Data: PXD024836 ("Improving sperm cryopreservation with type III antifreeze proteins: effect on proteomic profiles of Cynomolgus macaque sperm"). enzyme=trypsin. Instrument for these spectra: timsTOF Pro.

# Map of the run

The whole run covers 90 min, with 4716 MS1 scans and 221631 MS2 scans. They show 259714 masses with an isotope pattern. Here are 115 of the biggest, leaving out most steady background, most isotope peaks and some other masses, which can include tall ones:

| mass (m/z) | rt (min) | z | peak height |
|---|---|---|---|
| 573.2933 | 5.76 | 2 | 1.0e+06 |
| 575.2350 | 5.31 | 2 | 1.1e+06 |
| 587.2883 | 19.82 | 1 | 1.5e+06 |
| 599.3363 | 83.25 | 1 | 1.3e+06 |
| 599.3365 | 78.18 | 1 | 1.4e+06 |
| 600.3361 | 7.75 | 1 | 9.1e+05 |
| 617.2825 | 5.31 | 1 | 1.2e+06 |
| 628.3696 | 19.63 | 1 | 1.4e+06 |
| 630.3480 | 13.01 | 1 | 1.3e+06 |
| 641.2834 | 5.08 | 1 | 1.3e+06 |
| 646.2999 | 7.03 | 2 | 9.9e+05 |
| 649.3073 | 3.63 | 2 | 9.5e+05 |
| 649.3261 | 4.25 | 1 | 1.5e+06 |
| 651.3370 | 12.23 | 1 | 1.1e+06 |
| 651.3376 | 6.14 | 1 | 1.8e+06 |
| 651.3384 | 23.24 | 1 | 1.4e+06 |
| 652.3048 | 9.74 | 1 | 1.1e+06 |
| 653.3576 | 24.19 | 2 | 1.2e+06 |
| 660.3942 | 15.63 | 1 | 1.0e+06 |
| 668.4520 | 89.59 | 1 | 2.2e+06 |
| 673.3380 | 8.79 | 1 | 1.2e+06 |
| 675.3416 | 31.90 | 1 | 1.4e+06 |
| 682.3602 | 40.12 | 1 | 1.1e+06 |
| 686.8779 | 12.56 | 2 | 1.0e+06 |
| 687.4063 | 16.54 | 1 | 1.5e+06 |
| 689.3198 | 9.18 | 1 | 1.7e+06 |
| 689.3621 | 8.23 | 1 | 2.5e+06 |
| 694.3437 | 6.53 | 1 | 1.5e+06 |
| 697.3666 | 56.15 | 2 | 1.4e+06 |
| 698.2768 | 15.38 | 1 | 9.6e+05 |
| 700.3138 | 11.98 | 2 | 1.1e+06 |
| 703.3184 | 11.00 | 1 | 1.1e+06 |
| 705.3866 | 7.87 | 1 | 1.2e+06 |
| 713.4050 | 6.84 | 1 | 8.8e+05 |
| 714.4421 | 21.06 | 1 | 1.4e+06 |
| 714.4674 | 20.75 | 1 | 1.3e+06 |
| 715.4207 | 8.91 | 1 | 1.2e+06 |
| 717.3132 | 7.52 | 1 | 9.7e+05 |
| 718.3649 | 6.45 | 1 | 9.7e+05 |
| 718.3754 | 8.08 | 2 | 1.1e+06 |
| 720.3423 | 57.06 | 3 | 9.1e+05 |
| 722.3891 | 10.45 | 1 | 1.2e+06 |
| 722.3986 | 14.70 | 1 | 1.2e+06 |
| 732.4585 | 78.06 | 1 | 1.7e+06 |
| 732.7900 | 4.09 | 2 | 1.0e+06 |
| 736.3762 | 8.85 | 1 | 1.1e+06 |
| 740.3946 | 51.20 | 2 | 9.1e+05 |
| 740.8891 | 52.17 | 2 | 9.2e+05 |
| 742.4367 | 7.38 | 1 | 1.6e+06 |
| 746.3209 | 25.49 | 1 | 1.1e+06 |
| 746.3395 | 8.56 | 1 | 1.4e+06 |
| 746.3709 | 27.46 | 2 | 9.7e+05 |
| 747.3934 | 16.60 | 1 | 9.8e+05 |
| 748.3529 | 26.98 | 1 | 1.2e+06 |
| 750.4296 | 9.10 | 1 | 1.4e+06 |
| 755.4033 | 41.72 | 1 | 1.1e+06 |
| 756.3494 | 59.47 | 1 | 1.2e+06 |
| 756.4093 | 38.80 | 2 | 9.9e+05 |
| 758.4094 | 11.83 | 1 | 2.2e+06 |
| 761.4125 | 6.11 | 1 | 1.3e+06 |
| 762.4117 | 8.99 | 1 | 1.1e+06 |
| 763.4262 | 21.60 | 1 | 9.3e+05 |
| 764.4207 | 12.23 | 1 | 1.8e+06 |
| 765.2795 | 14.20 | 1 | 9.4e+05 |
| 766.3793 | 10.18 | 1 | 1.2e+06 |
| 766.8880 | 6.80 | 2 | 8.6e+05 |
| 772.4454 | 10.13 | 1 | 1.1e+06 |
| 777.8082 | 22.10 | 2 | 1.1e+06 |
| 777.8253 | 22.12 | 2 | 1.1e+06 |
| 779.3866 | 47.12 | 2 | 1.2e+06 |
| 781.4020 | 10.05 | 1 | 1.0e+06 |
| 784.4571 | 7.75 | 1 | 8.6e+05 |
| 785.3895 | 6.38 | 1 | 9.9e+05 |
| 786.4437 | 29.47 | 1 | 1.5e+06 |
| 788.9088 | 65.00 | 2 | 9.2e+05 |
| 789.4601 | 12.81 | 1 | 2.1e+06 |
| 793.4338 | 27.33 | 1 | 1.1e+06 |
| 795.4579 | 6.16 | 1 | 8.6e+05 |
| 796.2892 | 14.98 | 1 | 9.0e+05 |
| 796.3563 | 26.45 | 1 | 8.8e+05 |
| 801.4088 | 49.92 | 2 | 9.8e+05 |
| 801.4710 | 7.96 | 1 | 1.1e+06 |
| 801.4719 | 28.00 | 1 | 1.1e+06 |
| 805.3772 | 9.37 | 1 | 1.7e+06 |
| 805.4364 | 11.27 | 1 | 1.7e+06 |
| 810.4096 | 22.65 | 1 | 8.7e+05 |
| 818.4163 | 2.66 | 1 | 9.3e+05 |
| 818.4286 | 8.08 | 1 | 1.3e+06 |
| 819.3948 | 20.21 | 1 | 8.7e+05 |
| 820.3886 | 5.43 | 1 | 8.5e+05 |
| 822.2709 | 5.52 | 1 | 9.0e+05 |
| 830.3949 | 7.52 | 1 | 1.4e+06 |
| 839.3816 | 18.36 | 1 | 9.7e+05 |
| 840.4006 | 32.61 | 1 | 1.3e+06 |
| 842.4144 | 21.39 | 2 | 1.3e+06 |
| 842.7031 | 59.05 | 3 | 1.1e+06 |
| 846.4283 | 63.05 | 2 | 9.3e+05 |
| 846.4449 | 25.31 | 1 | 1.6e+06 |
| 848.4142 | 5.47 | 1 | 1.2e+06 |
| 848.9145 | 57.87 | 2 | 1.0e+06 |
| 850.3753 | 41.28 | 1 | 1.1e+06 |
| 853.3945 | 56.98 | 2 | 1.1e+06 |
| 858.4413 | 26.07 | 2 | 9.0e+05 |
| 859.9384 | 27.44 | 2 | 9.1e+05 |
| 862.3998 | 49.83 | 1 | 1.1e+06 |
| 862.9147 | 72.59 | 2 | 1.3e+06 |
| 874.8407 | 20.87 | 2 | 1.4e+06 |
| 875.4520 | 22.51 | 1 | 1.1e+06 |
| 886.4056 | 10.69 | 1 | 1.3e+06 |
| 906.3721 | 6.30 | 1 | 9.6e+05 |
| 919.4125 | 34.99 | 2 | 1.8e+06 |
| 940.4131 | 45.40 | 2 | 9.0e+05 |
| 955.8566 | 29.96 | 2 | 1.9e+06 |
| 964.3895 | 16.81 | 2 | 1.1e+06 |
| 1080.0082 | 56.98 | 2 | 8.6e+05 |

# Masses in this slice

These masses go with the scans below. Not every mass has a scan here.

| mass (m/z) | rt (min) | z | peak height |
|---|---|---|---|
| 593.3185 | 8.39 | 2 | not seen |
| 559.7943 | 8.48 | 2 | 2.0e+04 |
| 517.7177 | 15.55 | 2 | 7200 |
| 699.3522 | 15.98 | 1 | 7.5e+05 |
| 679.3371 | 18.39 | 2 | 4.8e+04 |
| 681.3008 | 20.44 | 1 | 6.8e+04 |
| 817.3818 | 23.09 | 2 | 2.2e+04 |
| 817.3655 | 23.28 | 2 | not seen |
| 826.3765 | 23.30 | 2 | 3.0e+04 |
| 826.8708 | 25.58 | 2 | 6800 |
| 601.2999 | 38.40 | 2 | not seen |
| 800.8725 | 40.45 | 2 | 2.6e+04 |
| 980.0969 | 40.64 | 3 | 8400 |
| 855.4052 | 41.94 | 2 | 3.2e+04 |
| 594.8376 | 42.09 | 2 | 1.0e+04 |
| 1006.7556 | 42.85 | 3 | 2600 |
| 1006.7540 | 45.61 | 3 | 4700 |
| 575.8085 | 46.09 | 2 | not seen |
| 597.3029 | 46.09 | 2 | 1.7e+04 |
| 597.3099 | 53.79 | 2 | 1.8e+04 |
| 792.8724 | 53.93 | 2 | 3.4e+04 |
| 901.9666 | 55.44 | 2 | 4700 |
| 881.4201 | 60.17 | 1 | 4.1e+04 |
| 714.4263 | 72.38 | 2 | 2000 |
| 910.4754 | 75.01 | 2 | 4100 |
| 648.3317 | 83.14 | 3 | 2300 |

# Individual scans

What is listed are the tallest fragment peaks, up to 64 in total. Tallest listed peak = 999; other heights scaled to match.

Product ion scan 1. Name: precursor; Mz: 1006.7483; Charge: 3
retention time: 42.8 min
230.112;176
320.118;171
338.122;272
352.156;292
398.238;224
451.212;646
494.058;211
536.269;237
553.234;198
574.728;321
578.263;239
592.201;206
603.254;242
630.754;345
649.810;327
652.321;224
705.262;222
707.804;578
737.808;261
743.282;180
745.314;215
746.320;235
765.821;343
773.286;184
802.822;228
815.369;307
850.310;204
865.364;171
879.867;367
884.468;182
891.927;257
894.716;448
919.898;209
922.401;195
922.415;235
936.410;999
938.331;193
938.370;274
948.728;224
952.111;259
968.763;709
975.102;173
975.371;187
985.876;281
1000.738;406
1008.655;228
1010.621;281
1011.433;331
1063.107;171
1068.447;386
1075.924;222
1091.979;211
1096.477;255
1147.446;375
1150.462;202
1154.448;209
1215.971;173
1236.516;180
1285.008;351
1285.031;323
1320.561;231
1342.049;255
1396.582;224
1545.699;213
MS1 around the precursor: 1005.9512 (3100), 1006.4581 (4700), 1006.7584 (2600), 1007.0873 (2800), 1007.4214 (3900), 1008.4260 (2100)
Annotated peaks:
- y9, 1147.446
- y12++, 707.804
- y16++, 919.898
- y20++, 1096.477
- y25+++, 948.728
- b4, 451.212
- b14++, 745.314
- b15++, 802.822
- b17++, 879.867
- b18++, 936.410
- y7-H3PO4, 815.369
- y12-H2O, 1396.582
- b3-H2O, 320.118
- parent-H2O+++, 1000.738
What it could be:
#1 SSYLC(cam)ESGPQAHATDPGIFSS(ph)PVC(cam)TNR (confidence 35%)

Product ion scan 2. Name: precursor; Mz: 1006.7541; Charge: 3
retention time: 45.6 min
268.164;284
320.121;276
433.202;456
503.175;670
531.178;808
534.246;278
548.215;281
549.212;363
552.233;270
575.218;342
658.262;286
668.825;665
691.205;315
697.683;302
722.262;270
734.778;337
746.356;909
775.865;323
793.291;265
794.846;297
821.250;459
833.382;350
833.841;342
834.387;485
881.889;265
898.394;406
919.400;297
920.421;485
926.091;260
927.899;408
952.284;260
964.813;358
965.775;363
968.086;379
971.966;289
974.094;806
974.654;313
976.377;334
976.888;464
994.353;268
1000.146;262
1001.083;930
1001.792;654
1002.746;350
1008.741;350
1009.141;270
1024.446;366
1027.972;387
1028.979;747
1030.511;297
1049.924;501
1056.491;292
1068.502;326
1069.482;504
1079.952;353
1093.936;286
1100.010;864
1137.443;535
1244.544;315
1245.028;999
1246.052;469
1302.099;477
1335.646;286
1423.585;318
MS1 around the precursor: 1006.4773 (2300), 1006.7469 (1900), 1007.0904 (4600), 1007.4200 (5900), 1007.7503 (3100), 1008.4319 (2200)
Annotated peaks:
- y6, 746.356
- y7, 833.382
- y8, 920.421
- y9++, 534.246
- y14++, 775.865
- y19++, 1027.972
- y20++, 1056.491
- y21++, 1100.010
- y23++, 1244.544
- b4, 531.178
- b5, 691.205
- b13++, 734.778
- b18++, 976.377
- b19++, 1049.924
- b3-H3PO4, 320.121
- b4-H3PO4, 433.202
- parent-H3PO4+++, 974.094
- parent-NH3+++, 1001.083
- PGI internal, 268.164
What it could be:
#1 SS(ph)YLC(cam)ESGPQAHATDPGIFSSPVC(cam)TNR (confidence 40%)
#2 S(ph)SYLC(cam)ESGPQAHATDPGIFSSPVC(cam)TNR (confidence 40%)
#3 SSY(ph)LC(cam)ESGPQAHATDPGIFSSPVC(cam)TNR (confidence 5%)

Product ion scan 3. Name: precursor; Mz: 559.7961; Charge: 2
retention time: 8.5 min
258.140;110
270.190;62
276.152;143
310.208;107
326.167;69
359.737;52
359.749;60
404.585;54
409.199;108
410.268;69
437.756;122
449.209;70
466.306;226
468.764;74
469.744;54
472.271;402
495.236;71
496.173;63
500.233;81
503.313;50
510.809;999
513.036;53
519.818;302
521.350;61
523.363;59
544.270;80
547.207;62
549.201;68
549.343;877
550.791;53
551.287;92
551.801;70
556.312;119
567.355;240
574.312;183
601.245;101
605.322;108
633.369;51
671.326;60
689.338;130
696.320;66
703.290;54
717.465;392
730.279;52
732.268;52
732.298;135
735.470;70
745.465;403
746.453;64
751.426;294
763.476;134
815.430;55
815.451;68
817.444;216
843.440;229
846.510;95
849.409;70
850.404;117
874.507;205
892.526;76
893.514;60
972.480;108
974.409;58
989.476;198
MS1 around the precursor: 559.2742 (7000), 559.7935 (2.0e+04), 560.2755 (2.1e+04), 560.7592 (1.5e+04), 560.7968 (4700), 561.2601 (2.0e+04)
Annotated peaks:
- y2, 276.152
- y4, 472.271
- y7, 849.409
- b2, 270.190
- b4, 466.306
- b7, 843.440
- b8, 972.480
- y2-H2O, 258.140
- y7-H3PO4, 751.426
- b5-H3PO4, 549.343
- b7-H3PO4, 745.465
- b8-H3PO4, 874.507
- b8-H3PO4++, 437.756
- parent-H3PO4++, 510.809
- parent-H2O++, 550.791
- parent-NH3++, 551.287
- PVE internal, 326.167
What it could be:
#1 IRPVT(ph)PVEK (confidence 98%)

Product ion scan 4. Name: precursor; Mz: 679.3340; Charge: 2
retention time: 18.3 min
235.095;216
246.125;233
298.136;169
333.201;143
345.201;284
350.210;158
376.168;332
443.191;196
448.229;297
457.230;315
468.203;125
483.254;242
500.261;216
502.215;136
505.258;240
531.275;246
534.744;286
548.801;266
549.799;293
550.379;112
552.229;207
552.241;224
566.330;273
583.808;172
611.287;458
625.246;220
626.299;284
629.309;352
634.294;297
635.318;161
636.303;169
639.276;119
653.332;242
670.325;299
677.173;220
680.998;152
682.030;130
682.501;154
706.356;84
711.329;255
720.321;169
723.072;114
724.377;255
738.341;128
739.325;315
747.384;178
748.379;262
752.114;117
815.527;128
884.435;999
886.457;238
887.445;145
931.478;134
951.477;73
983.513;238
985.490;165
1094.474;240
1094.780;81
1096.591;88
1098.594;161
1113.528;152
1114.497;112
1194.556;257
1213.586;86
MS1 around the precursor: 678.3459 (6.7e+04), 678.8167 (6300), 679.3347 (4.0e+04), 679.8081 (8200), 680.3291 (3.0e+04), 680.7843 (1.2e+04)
Annotated peaks:
- y4, 448.229
- y5, 505.258
- y6, 634.294
- y7, 747.384
- y8, 884.435
- y9, 983.513
- y10, 1096.591
- y10++, 548.801
- b5, 611.287
- b6, 724.377
- y9-H2O++, 483.254
- b6-H2O, 706.356
- b10-H2O, 1094.474
- parent-H2O++, 670.325
What it could be:
#1 TC(cam)LVHIEGDSVK (confidence 99%)

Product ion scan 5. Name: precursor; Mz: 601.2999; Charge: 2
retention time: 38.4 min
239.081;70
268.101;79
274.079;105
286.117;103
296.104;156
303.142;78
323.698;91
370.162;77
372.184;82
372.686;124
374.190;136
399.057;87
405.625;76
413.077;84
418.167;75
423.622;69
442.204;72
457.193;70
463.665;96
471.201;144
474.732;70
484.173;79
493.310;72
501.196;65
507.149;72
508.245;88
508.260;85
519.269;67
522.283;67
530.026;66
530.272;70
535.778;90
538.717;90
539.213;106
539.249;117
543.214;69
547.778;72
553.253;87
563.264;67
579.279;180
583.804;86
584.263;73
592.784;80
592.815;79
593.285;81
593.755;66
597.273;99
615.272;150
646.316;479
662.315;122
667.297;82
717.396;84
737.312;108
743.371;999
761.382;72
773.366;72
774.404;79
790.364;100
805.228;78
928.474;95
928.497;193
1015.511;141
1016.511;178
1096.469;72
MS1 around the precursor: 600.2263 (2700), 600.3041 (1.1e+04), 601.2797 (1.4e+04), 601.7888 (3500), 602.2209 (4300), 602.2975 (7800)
Annotated peaks:
- y5, 646.316
- y6, 743.371
- y6++, 372.184
- y8, 928.497
- y9, 1015.511
- y9++, 508.260
- y3-H2O, 418.167
- b4-NH3, 442.204
- b5-NH3, 539.249
- a3, 303.142
- parent-NH3++, 592.784
- parent-NH3++ isotope, 593.285
- y9 isotope, 1016.511
What it could be:
#1 WSGKPPLC(cam)EK (confidence 50%)
#2 WSGKPPIC(cam)EK (confidence 15%)

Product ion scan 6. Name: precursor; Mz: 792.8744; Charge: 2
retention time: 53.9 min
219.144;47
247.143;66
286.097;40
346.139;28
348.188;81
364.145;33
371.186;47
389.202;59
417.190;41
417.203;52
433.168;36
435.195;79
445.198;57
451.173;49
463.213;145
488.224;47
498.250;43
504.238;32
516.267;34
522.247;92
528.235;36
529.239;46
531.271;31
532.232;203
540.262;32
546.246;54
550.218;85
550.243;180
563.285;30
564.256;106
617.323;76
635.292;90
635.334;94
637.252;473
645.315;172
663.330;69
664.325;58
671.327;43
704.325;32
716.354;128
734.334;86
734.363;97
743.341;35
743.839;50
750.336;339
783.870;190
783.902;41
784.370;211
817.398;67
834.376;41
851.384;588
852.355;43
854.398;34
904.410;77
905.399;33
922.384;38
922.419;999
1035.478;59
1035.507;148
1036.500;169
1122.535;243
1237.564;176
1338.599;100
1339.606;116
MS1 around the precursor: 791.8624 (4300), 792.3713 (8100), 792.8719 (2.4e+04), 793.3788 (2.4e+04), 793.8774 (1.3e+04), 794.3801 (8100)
Annotated peaks:
- y3, 435.195
- y4, 550.218
- y5, 637.252
- y6, 750.336
- y7, 851.384
- y8, 922.419
- y9, 1035.507
- y10, 1122.535
- y11, 1237.564
- y12, 1338.599
- y13++, 743.341
- b2, 247.143
- b3, 348.188
- b4, 463.213
- b5, 550.243
- b6, 663.330
- b7, 734.363
- y3-H2O, 417.190
- y8-H2O, 904.410
- y8-NH3, 905.399
- y13-H2O++, 734.334
- b4-H2O, 445.198
- b5-H2O, 532.232
- b6-H2O, 645.315
- b7-H2O, 716.354
- b8-H2O, 817.398
- a2, 219.144
- a5, 522.247
- a6, 635.334
- parent-H2O++, 783.870
- parent-NH3++, 784.370
- FTD-H2O internal, 346.139
- FTD internal, 364.145
- y13++ isotope, 743.839
- y12 isotope, 1339.606
What it could be:
#1 VFTDSIATLSDEMR (confidence 99%)

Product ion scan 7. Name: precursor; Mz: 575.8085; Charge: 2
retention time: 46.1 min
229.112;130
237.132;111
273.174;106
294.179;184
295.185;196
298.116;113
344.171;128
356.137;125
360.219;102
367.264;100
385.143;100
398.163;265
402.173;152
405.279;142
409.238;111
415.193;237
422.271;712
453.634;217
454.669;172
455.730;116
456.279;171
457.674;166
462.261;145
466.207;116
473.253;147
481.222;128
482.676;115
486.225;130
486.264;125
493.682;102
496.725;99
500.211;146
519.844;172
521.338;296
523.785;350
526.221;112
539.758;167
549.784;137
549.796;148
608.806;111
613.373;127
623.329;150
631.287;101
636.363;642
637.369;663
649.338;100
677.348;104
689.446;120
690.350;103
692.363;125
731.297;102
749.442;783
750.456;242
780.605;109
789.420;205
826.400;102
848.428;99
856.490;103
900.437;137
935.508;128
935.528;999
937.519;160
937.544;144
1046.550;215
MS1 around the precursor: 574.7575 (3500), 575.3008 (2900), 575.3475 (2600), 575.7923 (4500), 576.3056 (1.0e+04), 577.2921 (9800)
Annotated peaks:
- y2, 294.179
- y3, 422.271
- y4, 521.338
- y5, 636.363
- y6, 749.442
- y7, 935.528
- b3, 402.173
- y8-NH3, 1046.550
- y8-NH3++, 523.785
- b3-NH3, 385.143
- WLD internal, 415.193
- LDVK internal, 456.279
What it could be:
#1 SQWLDVKFK (confidence 99%)

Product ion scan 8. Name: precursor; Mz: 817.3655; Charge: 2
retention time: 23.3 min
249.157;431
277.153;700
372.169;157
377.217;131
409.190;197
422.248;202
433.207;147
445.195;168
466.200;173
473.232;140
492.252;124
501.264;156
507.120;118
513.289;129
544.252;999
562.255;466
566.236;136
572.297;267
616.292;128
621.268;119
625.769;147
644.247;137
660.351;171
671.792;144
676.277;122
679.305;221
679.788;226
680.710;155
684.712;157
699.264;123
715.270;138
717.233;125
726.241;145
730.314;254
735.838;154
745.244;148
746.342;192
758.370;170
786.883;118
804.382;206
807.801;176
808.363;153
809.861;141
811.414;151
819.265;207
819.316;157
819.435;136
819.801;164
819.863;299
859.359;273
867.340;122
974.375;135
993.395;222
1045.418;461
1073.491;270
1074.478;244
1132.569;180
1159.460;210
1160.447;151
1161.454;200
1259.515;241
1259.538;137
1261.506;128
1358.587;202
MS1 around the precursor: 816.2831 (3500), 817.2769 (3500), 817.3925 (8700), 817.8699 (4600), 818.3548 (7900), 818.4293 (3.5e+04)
Annotated peaks:
- y5, 544.252
- y7, 730.314
- y8, 859.359
- y9, 974.375
- y10, 1045.418
- y11, 1159.460
- y13++, 679.305
- y14++, 735.838
- b2, 277.153
- y3-H2O, 372.169
- b5-NH3, 572.297
- b7-NH3, 758.370
- a2, 249.157
- parent-H2O++, 808.363
What it could be:
#1 YLVVNADEGEPGT(-h2o)C(cam)K (confidence 70%)
#2 YLVVNADEGE(-h2o)PGTC(cam)K (confidence 15%)

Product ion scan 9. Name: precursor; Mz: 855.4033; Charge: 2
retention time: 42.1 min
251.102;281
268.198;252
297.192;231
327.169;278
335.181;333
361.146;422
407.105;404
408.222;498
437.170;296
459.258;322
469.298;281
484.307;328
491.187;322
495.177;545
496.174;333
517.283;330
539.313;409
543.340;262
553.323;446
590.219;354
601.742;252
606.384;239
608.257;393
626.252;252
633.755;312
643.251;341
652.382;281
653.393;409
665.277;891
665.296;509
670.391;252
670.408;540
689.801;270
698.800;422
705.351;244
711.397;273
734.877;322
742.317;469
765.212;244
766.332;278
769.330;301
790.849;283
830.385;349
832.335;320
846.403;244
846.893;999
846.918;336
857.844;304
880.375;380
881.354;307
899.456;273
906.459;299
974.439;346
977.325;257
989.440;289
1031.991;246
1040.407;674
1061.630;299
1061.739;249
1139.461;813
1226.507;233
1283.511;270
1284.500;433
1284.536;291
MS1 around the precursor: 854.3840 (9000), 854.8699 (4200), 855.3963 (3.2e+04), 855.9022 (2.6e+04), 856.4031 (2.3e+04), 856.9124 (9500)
Annotated peaks:
- y3, 495.177
- y4, 608.257
- y5, 665.277
- y6, 766.332
- y7, 880.375
- y8, 1040.407
- y9, 1139.461
- y10, 1226.507
- y11, 1283.511
- y12++, 698.800
- y13++, 742.317
- b5, 484.307
- b7, 670.408
- y11-NH3++, 633.755
- y12-H2O++, 689.801
- b6-H2O, 553.323
- parent-H2O++, 846.403
- parent-NH3++, 846.893
What it could be:
#1 ILSLGSVC(cam)NTGLC(cam)C(cam)R (confidence 99%)

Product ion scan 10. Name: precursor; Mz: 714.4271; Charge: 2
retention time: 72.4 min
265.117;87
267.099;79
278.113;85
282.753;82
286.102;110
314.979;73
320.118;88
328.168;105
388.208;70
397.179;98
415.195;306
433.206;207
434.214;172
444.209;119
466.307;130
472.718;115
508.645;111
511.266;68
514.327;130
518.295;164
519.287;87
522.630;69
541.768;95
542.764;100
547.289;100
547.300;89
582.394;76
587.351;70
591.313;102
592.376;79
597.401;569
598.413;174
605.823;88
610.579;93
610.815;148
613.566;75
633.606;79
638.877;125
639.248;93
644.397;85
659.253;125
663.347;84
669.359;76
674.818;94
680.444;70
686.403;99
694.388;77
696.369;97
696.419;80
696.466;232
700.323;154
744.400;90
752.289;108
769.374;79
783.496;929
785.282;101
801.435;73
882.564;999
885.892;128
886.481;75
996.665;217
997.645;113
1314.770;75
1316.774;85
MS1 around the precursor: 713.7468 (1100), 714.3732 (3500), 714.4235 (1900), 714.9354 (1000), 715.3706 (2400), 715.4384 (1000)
Annotated peaks:
- y5, 597.401
- y6, 696.466
- y7, 783.496
- y8, 882.564
- y12, 1314.770
- b4, 433.206
- b4-H2O, 415.195
What it could be:
#1 ISMTLVSVPLIVR (confidence 99%)

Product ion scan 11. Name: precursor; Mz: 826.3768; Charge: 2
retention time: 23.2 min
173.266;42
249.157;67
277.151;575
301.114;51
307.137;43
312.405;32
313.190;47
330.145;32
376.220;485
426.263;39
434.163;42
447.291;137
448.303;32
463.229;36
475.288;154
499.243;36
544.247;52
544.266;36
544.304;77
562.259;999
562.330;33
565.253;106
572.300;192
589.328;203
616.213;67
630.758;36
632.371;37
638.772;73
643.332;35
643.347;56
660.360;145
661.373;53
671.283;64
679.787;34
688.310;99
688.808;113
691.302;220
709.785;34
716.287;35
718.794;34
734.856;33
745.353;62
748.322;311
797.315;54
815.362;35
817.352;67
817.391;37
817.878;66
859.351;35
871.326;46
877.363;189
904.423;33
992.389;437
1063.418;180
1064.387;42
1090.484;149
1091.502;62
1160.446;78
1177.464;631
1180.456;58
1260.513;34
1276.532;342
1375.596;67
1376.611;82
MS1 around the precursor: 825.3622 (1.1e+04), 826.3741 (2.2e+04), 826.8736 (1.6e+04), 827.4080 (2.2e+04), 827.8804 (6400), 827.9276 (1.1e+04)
Annotated peaks:
- y2, 307.137
- y5, 562.259
- y6, 691.302
- y7, 748.322
- y8, 877.363
- y9, 992.389
- y10, 1063.418
- y11, 1177.464
- y12, 1276.532
- y12++, 638.772
- y13, 1375.596
- y13++, 688.310
- b2, 277.151
- b3, 376.220
- b4, 475.288
- b5, 589.328
- b6, 660.360
- b8, 904.423
- b10, 1090.484
- y5-H2O, 544.247
- y8-H2O, 859.351
- y11-NH3, 1160.446
- y13-NH3++, 679.787
- b5-NH3, 572.300
- b6-NH3, 643.347
- a2, 249.157
- a4, 447.291
- a6, 632.371
- y13++ isotope, 688.808
- y13 isotope, 1376.611
What it could be:
#1 YLVVNADEGEPGTC(cam)K (confidence 99%)

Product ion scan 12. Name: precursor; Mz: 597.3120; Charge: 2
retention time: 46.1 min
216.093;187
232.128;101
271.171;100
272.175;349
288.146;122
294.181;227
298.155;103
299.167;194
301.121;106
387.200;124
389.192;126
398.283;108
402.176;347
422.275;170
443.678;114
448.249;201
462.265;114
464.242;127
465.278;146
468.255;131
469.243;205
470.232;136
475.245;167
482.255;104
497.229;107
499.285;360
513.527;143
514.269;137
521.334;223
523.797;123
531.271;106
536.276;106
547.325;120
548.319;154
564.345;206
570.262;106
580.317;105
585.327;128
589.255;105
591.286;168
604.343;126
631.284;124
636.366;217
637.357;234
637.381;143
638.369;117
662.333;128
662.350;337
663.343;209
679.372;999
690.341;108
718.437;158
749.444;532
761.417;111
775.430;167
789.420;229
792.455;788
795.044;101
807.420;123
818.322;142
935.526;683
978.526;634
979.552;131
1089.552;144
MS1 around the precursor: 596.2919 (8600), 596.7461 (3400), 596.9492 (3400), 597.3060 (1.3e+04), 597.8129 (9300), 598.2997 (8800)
Relative to scan 7, this peptide measures about 43.01 Da heavier. The peaks in common include scan 7's b3 and y2. Shifted by that mass: that scan's y3 to 465.278, y4 to 564.345, y5 to 679.372, y6 to 792.455, y7 to 978.526.
Annotated peaks:
- y2, 294.181
- y3, 465.278
- y4, 564.345
- y5, 679.372
- y6, 792.455
- y7, 978.526
- b2, 216.093
- b3, 402.176
- y3-NH3, 448.249
- y4-NH3, 547.325
- y5-NH3, 662.350
- y6-NH3, 775.430
- LDVK(carb) internal, 499.285
What it could be:
#1 SQWLDVK(carb)FK (confidence 90%)

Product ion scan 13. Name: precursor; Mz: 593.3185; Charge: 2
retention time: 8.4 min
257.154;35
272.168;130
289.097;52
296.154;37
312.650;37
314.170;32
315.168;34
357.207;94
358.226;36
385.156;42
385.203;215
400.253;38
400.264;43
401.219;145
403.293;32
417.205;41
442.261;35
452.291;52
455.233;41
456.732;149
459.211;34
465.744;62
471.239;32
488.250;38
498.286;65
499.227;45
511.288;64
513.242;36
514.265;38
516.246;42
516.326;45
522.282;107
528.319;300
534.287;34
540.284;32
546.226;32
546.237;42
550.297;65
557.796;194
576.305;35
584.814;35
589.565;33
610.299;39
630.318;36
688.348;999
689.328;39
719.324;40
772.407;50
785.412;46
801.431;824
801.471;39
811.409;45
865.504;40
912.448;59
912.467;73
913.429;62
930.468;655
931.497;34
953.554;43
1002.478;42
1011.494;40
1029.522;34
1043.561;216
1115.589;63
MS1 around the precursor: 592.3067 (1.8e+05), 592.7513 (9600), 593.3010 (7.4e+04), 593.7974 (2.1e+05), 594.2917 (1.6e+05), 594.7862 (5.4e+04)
Annotated peaks:
- y2, 272.168
- y3, 400.264
- y4, 528.319
- y5, 688.348
- y6, 801.431
- y6++, 401.219
- y7, 930.468
- y7++, 465.744
- y8, 1043.561
- y8++, 522.282
- y9++, 557.796
- b4, 385.203
- b5, 498.286
- y4-NH3, 511.288
- y7-H2O, 912.467
- y7-H2O++, 456.732
- a4, 357.207
- ALE internal, 314.170
- LELC(cam) internal, 516.246
What it could be:
#1 AALELC(cam)QKPR (confidence 99%)

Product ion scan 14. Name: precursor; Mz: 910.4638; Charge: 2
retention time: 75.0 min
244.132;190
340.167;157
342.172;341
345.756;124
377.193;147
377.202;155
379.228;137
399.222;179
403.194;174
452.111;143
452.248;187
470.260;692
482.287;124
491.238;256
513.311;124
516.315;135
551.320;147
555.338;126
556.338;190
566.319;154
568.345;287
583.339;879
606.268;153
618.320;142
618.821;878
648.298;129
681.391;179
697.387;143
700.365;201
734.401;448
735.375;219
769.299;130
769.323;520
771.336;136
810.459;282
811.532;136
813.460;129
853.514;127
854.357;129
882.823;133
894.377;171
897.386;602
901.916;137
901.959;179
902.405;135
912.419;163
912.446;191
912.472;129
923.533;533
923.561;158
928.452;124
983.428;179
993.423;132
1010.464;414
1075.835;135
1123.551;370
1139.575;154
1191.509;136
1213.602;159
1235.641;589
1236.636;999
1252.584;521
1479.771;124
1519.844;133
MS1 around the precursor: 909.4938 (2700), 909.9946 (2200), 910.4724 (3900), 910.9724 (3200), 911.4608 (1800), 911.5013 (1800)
Annotated peaks:
- y3, 377.202
- y4, 491.238
- y5, 606.268
- y6, 769.323
- y7, 897.386
- y8, 1010.464
- y9, 1123.551
- y10, 1252.584
- b3, 342.172
- b5, 568.345
- b6, 697.387
- b7, 810.459
- b8, 923.561
- y8-NH3, 993.423
- b5-NH3, 551.320
- parent-NH3++, 901.959
What it could be:
#1 NNILLELIQYDNTEK (confidence 99%)

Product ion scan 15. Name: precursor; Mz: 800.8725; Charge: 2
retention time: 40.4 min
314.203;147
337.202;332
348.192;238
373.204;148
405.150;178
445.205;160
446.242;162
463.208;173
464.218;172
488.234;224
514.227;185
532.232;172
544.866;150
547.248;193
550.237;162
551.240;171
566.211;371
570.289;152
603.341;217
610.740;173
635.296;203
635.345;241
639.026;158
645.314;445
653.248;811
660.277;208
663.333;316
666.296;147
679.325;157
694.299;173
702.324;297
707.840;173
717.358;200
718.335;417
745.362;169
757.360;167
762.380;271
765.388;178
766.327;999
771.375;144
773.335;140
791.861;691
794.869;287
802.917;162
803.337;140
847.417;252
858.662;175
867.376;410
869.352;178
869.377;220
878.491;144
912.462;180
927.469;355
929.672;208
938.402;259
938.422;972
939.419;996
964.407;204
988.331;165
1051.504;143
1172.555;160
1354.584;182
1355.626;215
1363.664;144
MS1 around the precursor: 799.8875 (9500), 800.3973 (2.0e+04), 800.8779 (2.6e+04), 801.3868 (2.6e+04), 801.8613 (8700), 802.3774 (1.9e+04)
Against scan 6, the neutral mass is about 16.00 Da heavier. Shared peaks include that scan's b3 and b6. Shifted by that mass: scan 6's y5 to 653.248, y6 to 766.327, y7 to 867.376, y8 to 938.422, y9 to 1051.504.
Annotated peaks:
- y5, 653.248
- y6, 766.327
- y7, 867.376
- y8, 938.422
- y9, 1051.504
- b3, 348.192
- b6, 663.333
- b4-H2O, 445.205
- b5-H2O, 532.232
- b6-H2O, 645.314
- parent-H2O++, 791.861
- SIAT internal, 373.204
- y8 isotope, 939.419
What it could be:
#1 VFTDSIATLSDEM(ox)R (confidence 90%)

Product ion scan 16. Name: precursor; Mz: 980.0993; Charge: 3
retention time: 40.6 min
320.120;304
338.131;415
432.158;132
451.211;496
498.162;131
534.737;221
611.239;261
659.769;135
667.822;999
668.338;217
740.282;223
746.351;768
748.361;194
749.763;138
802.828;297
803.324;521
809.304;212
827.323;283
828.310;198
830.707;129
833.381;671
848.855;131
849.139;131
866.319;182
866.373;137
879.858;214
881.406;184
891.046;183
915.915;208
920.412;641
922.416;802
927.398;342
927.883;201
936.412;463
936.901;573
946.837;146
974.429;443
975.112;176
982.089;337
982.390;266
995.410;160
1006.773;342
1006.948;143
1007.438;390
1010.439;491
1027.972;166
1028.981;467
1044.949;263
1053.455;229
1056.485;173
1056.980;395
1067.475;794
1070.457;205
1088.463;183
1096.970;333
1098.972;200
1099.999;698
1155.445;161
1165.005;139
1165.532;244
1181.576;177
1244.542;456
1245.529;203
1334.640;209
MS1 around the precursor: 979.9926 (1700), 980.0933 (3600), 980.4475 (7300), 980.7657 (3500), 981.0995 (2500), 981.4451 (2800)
Annotated peaks:
- y6, 746.351
- y7, 833.381
- y8, 920.412
- y9, 1067.475
- y12, 1334.640
- y12++, 667.822
- y19++, 1027.972
- y20++, 1056.485
- y21++, 1099.999
- y23++, 1244.542
- b3, 338.131
- b4, 451.211
- b5, 611.239
- b6, 740.282
- b7, 827.323
- b15++, 802.828
- b17++, 879.858
- b18++, 936.412
- b20++, 1053.455
- b21++, 1096.970
- b3-H2O, 320.120
- b7-H2O, 809.304
- b8-H2O, 866.319
- b18-H2O++, 927.398
- b18-NH3++, 927.883
- b20-NH3++, 1044.949
- b21-NH3++, 1088.463
- parent-NH3+++, 974.429
- b15++ isotope, 803.324
- y20++ isotope, 1056.980
What it could be:
#1 SSYLC(cam)ESGPQAHATDPGIFSSPVC(cam)TNR (confidence 90%)

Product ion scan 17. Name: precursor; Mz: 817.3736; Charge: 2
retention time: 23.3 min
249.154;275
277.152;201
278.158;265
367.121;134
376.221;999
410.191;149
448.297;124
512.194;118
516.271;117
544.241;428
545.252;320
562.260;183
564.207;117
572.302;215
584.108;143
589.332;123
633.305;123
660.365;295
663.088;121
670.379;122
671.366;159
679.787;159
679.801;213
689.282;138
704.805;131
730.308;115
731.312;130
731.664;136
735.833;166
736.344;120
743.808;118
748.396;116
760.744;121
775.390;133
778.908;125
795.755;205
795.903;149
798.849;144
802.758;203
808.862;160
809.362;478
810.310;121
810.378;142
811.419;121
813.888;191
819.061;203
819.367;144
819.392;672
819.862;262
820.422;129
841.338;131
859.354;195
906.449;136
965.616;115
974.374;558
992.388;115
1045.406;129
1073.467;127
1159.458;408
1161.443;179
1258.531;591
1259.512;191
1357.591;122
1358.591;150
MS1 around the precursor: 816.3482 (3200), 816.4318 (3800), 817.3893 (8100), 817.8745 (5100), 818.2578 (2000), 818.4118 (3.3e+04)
Compared with scan 11, the neutral mass is about 18.01 Da lighter. The peaks in common include scan 11's b2, b3, b5 and b6. Shifted by that mass: scan 11's y5 to 544.241, y7 to 730.308, y8 to 859.354, y9 to 974.374, y10 to 1045.406.
Annotated peaks:
- y5, 544.241
- y7, 730.308
- y8, 859.354
- y9, 974.374
- y10, 1045.406
- y11, 1159.458
- y12, 1258.531
- y13, 1357.591
- y14++, 735.833
- b2, 277.152
- b3, 376.221
- b5, 589.332
- b6, 660.365
- b7, 775.390
- y8-H2O, 841.338
- b5-NH3, 572.302
- b10-NH3, 1073.467
- a2, 249.154
- parent-NH3++, 808.862
- y13 isotope, 1358.591
What it could be:
#1 YLVVNADEGEPGT(-h2o)C(cam)K (confidence 75%)
#2 YLVVNADEGE(-h2o)PGTC(cam)K (confidence 10%)

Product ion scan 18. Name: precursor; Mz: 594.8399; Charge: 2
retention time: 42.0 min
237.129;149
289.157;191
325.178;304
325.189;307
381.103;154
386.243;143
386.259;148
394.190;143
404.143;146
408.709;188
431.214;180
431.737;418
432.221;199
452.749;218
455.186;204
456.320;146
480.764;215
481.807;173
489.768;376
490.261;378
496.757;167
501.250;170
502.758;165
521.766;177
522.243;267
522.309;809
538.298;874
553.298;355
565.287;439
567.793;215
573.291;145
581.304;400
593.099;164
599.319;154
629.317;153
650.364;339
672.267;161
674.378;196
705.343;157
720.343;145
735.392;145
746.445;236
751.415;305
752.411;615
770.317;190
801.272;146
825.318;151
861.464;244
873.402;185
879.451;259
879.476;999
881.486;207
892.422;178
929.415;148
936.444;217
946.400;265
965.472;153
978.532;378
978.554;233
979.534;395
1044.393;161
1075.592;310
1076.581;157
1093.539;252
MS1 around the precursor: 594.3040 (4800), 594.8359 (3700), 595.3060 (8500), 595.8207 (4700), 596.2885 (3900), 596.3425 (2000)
Annotated peaks:
- y4, 522.309
- y5, 650.364
- y6, 751.415
- y7, 879.476
- y8, 978.554
- y8++, 489.768
- y9, 1075.592
- y9++, 538.298
- y7-H2O, 861.464
- y8-H2O++, 480.764
What it could be:
#1 IPVQTQHPIR (confidence 99%)

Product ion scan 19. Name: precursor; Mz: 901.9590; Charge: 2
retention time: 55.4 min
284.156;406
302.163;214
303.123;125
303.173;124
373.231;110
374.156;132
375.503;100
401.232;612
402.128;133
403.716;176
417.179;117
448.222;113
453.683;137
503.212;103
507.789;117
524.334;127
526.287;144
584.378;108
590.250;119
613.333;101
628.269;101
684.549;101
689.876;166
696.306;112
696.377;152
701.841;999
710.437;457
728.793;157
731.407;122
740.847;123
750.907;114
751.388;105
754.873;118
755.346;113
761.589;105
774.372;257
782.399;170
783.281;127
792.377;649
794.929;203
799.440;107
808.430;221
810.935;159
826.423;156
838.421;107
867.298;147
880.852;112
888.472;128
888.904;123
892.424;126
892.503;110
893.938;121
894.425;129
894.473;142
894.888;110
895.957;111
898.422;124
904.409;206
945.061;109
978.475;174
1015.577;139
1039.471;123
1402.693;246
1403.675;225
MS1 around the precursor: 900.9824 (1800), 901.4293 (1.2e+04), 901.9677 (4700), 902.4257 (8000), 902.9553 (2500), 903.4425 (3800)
Annotated peaks:
- y6, 731.407
- y8, 978.475
- y12, 1402.693
- y12++, 701.841
- y13++, 751.388
- b4, 401.232
- b7, 710.437
- b3-H2O, 284.156
What it could be:
#1 STLVPLVDC(cam)SSVLQER (confidence 50%)

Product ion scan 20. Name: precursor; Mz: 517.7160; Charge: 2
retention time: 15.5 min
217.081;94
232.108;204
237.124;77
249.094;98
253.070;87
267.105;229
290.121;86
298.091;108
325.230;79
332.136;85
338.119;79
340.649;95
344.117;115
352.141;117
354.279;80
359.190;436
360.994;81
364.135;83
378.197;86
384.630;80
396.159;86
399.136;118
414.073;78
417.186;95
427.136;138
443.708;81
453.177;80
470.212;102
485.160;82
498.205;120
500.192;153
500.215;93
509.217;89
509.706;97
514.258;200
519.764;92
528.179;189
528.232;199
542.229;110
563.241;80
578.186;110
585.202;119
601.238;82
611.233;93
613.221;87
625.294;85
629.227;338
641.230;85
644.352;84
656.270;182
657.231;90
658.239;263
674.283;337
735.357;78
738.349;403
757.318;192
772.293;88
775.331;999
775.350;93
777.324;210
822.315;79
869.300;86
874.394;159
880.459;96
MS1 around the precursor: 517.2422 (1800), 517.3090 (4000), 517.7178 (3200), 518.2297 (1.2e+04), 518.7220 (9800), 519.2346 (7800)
Annotated peaks:
- y4, 514.258
- y5, 674.283
- y6, 775.331
- y7, 874.394
- b5, 658.239
- y3-H2O, 359.190
- y5-H2O, 656.270
- y6-H2O, 757.318
- a2, 232.108
- parent-NH3++, 509.217
- C(cam)HE internal, 427.136
- VTC(cam)H internal, 498.205
- TC(cam)HE internal, 528.179
What it could be:
#1 C(cam)VTC(cam)HETK (confidence 99%)

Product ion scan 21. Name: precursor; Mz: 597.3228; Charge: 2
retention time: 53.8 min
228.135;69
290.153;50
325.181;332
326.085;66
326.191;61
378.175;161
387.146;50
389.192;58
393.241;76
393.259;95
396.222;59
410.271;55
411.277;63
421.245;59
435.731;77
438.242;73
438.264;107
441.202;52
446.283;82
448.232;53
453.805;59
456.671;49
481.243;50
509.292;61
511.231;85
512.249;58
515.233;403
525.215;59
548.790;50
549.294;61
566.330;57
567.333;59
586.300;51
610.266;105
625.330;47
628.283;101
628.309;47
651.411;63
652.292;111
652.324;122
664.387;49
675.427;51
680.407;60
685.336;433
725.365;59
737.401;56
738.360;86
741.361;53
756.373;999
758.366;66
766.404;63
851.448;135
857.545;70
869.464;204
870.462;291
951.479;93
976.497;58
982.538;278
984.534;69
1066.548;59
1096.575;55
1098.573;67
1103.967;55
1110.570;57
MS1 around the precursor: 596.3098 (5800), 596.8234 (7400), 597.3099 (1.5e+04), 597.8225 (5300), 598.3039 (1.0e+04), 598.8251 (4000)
Annotated peaks:
- y3, 378.175
- y4, 515.233
- y5, 628.309
- y6, 685.336
- y7, 756.373
- y8, 869.464
- y9, 982.538
- y10, 1096.575
- y10++, 548.790
- b3, 325.181
- b4, 438.264
- b5, 509.292
- b6, 566.330
- b9, 976.497
- b4-NH3, 421.245
- b6-NH3, 549.294
- a4, 410.271
What it could be:
#1 PNLLAGIHC(cam)AK (confidence 99%)

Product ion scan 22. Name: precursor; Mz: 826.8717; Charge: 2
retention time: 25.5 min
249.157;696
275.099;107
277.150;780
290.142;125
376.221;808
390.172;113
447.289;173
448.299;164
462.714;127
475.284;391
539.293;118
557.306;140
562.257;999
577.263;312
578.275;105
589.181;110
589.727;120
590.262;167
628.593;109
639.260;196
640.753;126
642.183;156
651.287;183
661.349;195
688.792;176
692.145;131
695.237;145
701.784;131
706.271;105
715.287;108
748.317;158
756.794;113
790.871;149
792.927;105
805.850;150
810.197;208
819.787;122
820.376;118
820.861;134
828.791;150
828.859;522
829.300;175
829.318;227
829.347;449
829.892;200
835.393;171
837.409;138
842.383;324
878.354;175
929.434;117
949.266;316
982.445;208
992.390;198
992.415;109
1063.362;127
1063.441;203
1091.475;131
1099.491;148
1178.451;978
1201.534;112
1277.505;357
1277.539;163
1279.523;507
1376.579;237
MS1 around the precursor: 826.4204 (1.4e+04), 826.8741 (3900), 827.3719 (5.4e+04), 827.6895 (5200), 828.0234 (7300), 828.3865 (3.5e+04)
Relative to scan 11, this peptide measures about 0.99 Da heavier. Shared peaks include that scan's b2, b3, b4, y5, y7, y9 and y10. Moved by the same mass, divided by the ion's charge: that scan's b6 to 661.349, b10 to 1091.475, y11 to 1178.451, y12 to 1277.505, y12++ to 639.260.
Annotated peaks:
- y5, 562.257
- y7, 748.317
- y9, 992.390
- y10, 1063.441
- y11, 1178.451
- y11++, 589.727
- y12, 1277.505
- y12++, 639.260
- y13, 1376.579
- y13++, 688.792
- b2, 277.150
- b3, 376.221
- b4, 475.284
- b6, 661.349
- b10, 1091.475
- y3-H2O, 390.172
- a2, 249.157
- a4, 447.289
What it could be:
#1 YLVVN(deam)ADEGEPGTC(cam)K (confidence 95%)

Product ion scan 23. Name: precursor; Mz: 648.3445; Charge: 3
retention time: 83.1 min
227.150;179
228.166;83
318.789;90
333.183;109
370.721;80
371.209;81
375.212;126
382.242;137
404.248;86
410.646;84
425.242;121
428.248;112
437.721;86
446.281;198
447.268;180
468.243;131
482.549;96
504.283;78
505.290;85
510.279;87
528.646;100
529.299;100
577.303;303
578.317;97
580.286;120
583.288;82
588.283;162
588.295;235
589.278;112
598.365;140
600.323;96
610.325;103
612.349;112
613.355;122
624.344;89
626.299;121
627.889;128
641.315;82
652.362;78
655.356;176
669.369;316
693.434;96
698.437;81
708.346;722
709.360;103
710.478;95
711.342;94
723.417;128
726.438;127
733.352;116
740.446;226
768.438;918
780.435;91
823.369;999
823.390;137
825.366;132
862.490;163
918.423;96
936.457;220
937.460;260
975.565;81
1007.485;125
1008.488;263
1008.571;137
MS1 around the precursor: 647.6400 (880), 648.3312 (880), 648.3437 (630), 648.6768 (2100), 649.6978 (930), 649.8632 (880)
Annotated peaks:
- y3, 333.183
- y5, 577.303
- y6, 708.346
- y7, 823.369
- y8, 936.457
- y9, 1007.485
- y11++, 588.295
- b3, 382.242
- b5, 612.349
- b6, 669.369
- b7, 768.438
- b10++, 504.283
- a7, 740.446
- PAALD internal, 468.243
- PK(carb)MVGV internal, 655.356
- y8 isotope, 937.460
What it could be:
#1 LPK(carb)MVGVPAALDMMLTGR (confidence 50%)
#2 (carb)-LPKMVGVPAALDMMLTGR (confidence 40%)

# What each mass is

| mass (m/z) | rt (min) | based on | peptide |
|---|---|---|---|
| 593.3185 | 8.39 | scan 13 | AALELC(cam)QKPR |
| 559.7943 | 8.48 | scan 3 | IRPVT(ph)PVEK |
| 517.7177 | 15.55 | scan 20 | C(cam)VTC(cam)HETK |
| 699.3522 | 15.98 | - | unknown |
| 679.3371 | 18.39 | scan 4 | TC(cam)LVHIEGDSVK |
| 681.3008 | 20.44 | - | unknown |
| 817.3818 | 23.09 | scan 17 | YLVVNADEGEPGT(-h2o)C(cam)K (site uncertain) |
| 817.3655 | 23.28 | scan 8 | YLVVNADEGEPGT(-h2o)C(cam)K (site uncertain) |
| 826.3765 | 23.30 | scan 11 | YLVVNADEGEPGTC(cam)K |
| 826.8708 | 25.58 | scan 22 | YLVVN(deam)ADEGEPGTC(cam)K |
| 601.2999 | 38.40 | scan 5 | WSGKPPLC(cam)EK (uncertain) |
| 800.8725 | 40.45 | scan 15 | VFTDSIATLSDEM(ox)R |
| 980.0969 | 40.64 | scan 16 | SSYLC(cam)ESGPQAHATDPGIFSSPVC(cam)TNR |
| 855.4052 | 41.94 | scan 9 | ILSLGSVC(cam)NTGLC(cam)C(cam)R |
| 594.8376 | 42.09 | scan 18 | IPVQTQHPIR |
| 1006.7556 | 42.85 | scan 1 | SSYLC(cam)ESGPQAHATDPGIFSS(ph)PVC(cam)TNR (only a guess) |
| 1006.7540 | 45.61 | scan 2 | SS(ph)YLC(cam)ESGPQAHATDPGIFSSPVC(cam)TNR (site uncertain) |
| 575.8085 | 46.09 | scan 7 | SQWLDVKFK |
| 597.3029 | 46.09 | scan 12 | SQWLDVK(carb)FK |
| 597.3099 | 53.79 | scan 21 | PNLLAGIHC(cam)AK |
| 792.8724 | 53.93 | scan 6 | VFTDSIATLSDEMR |
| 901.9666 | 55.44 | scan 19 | STLVPLVDC(cam)SSVLQER (uncertain) |
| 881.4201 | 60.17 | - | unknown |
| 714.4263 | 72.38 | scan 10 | ISMTLVSVPLIVR |
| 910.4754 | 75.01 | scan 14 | NNILLELIQYDNTEK |
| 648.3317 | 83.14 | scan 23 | LPK(carb)MVGVPAALDMMLTGR (site uncertain) |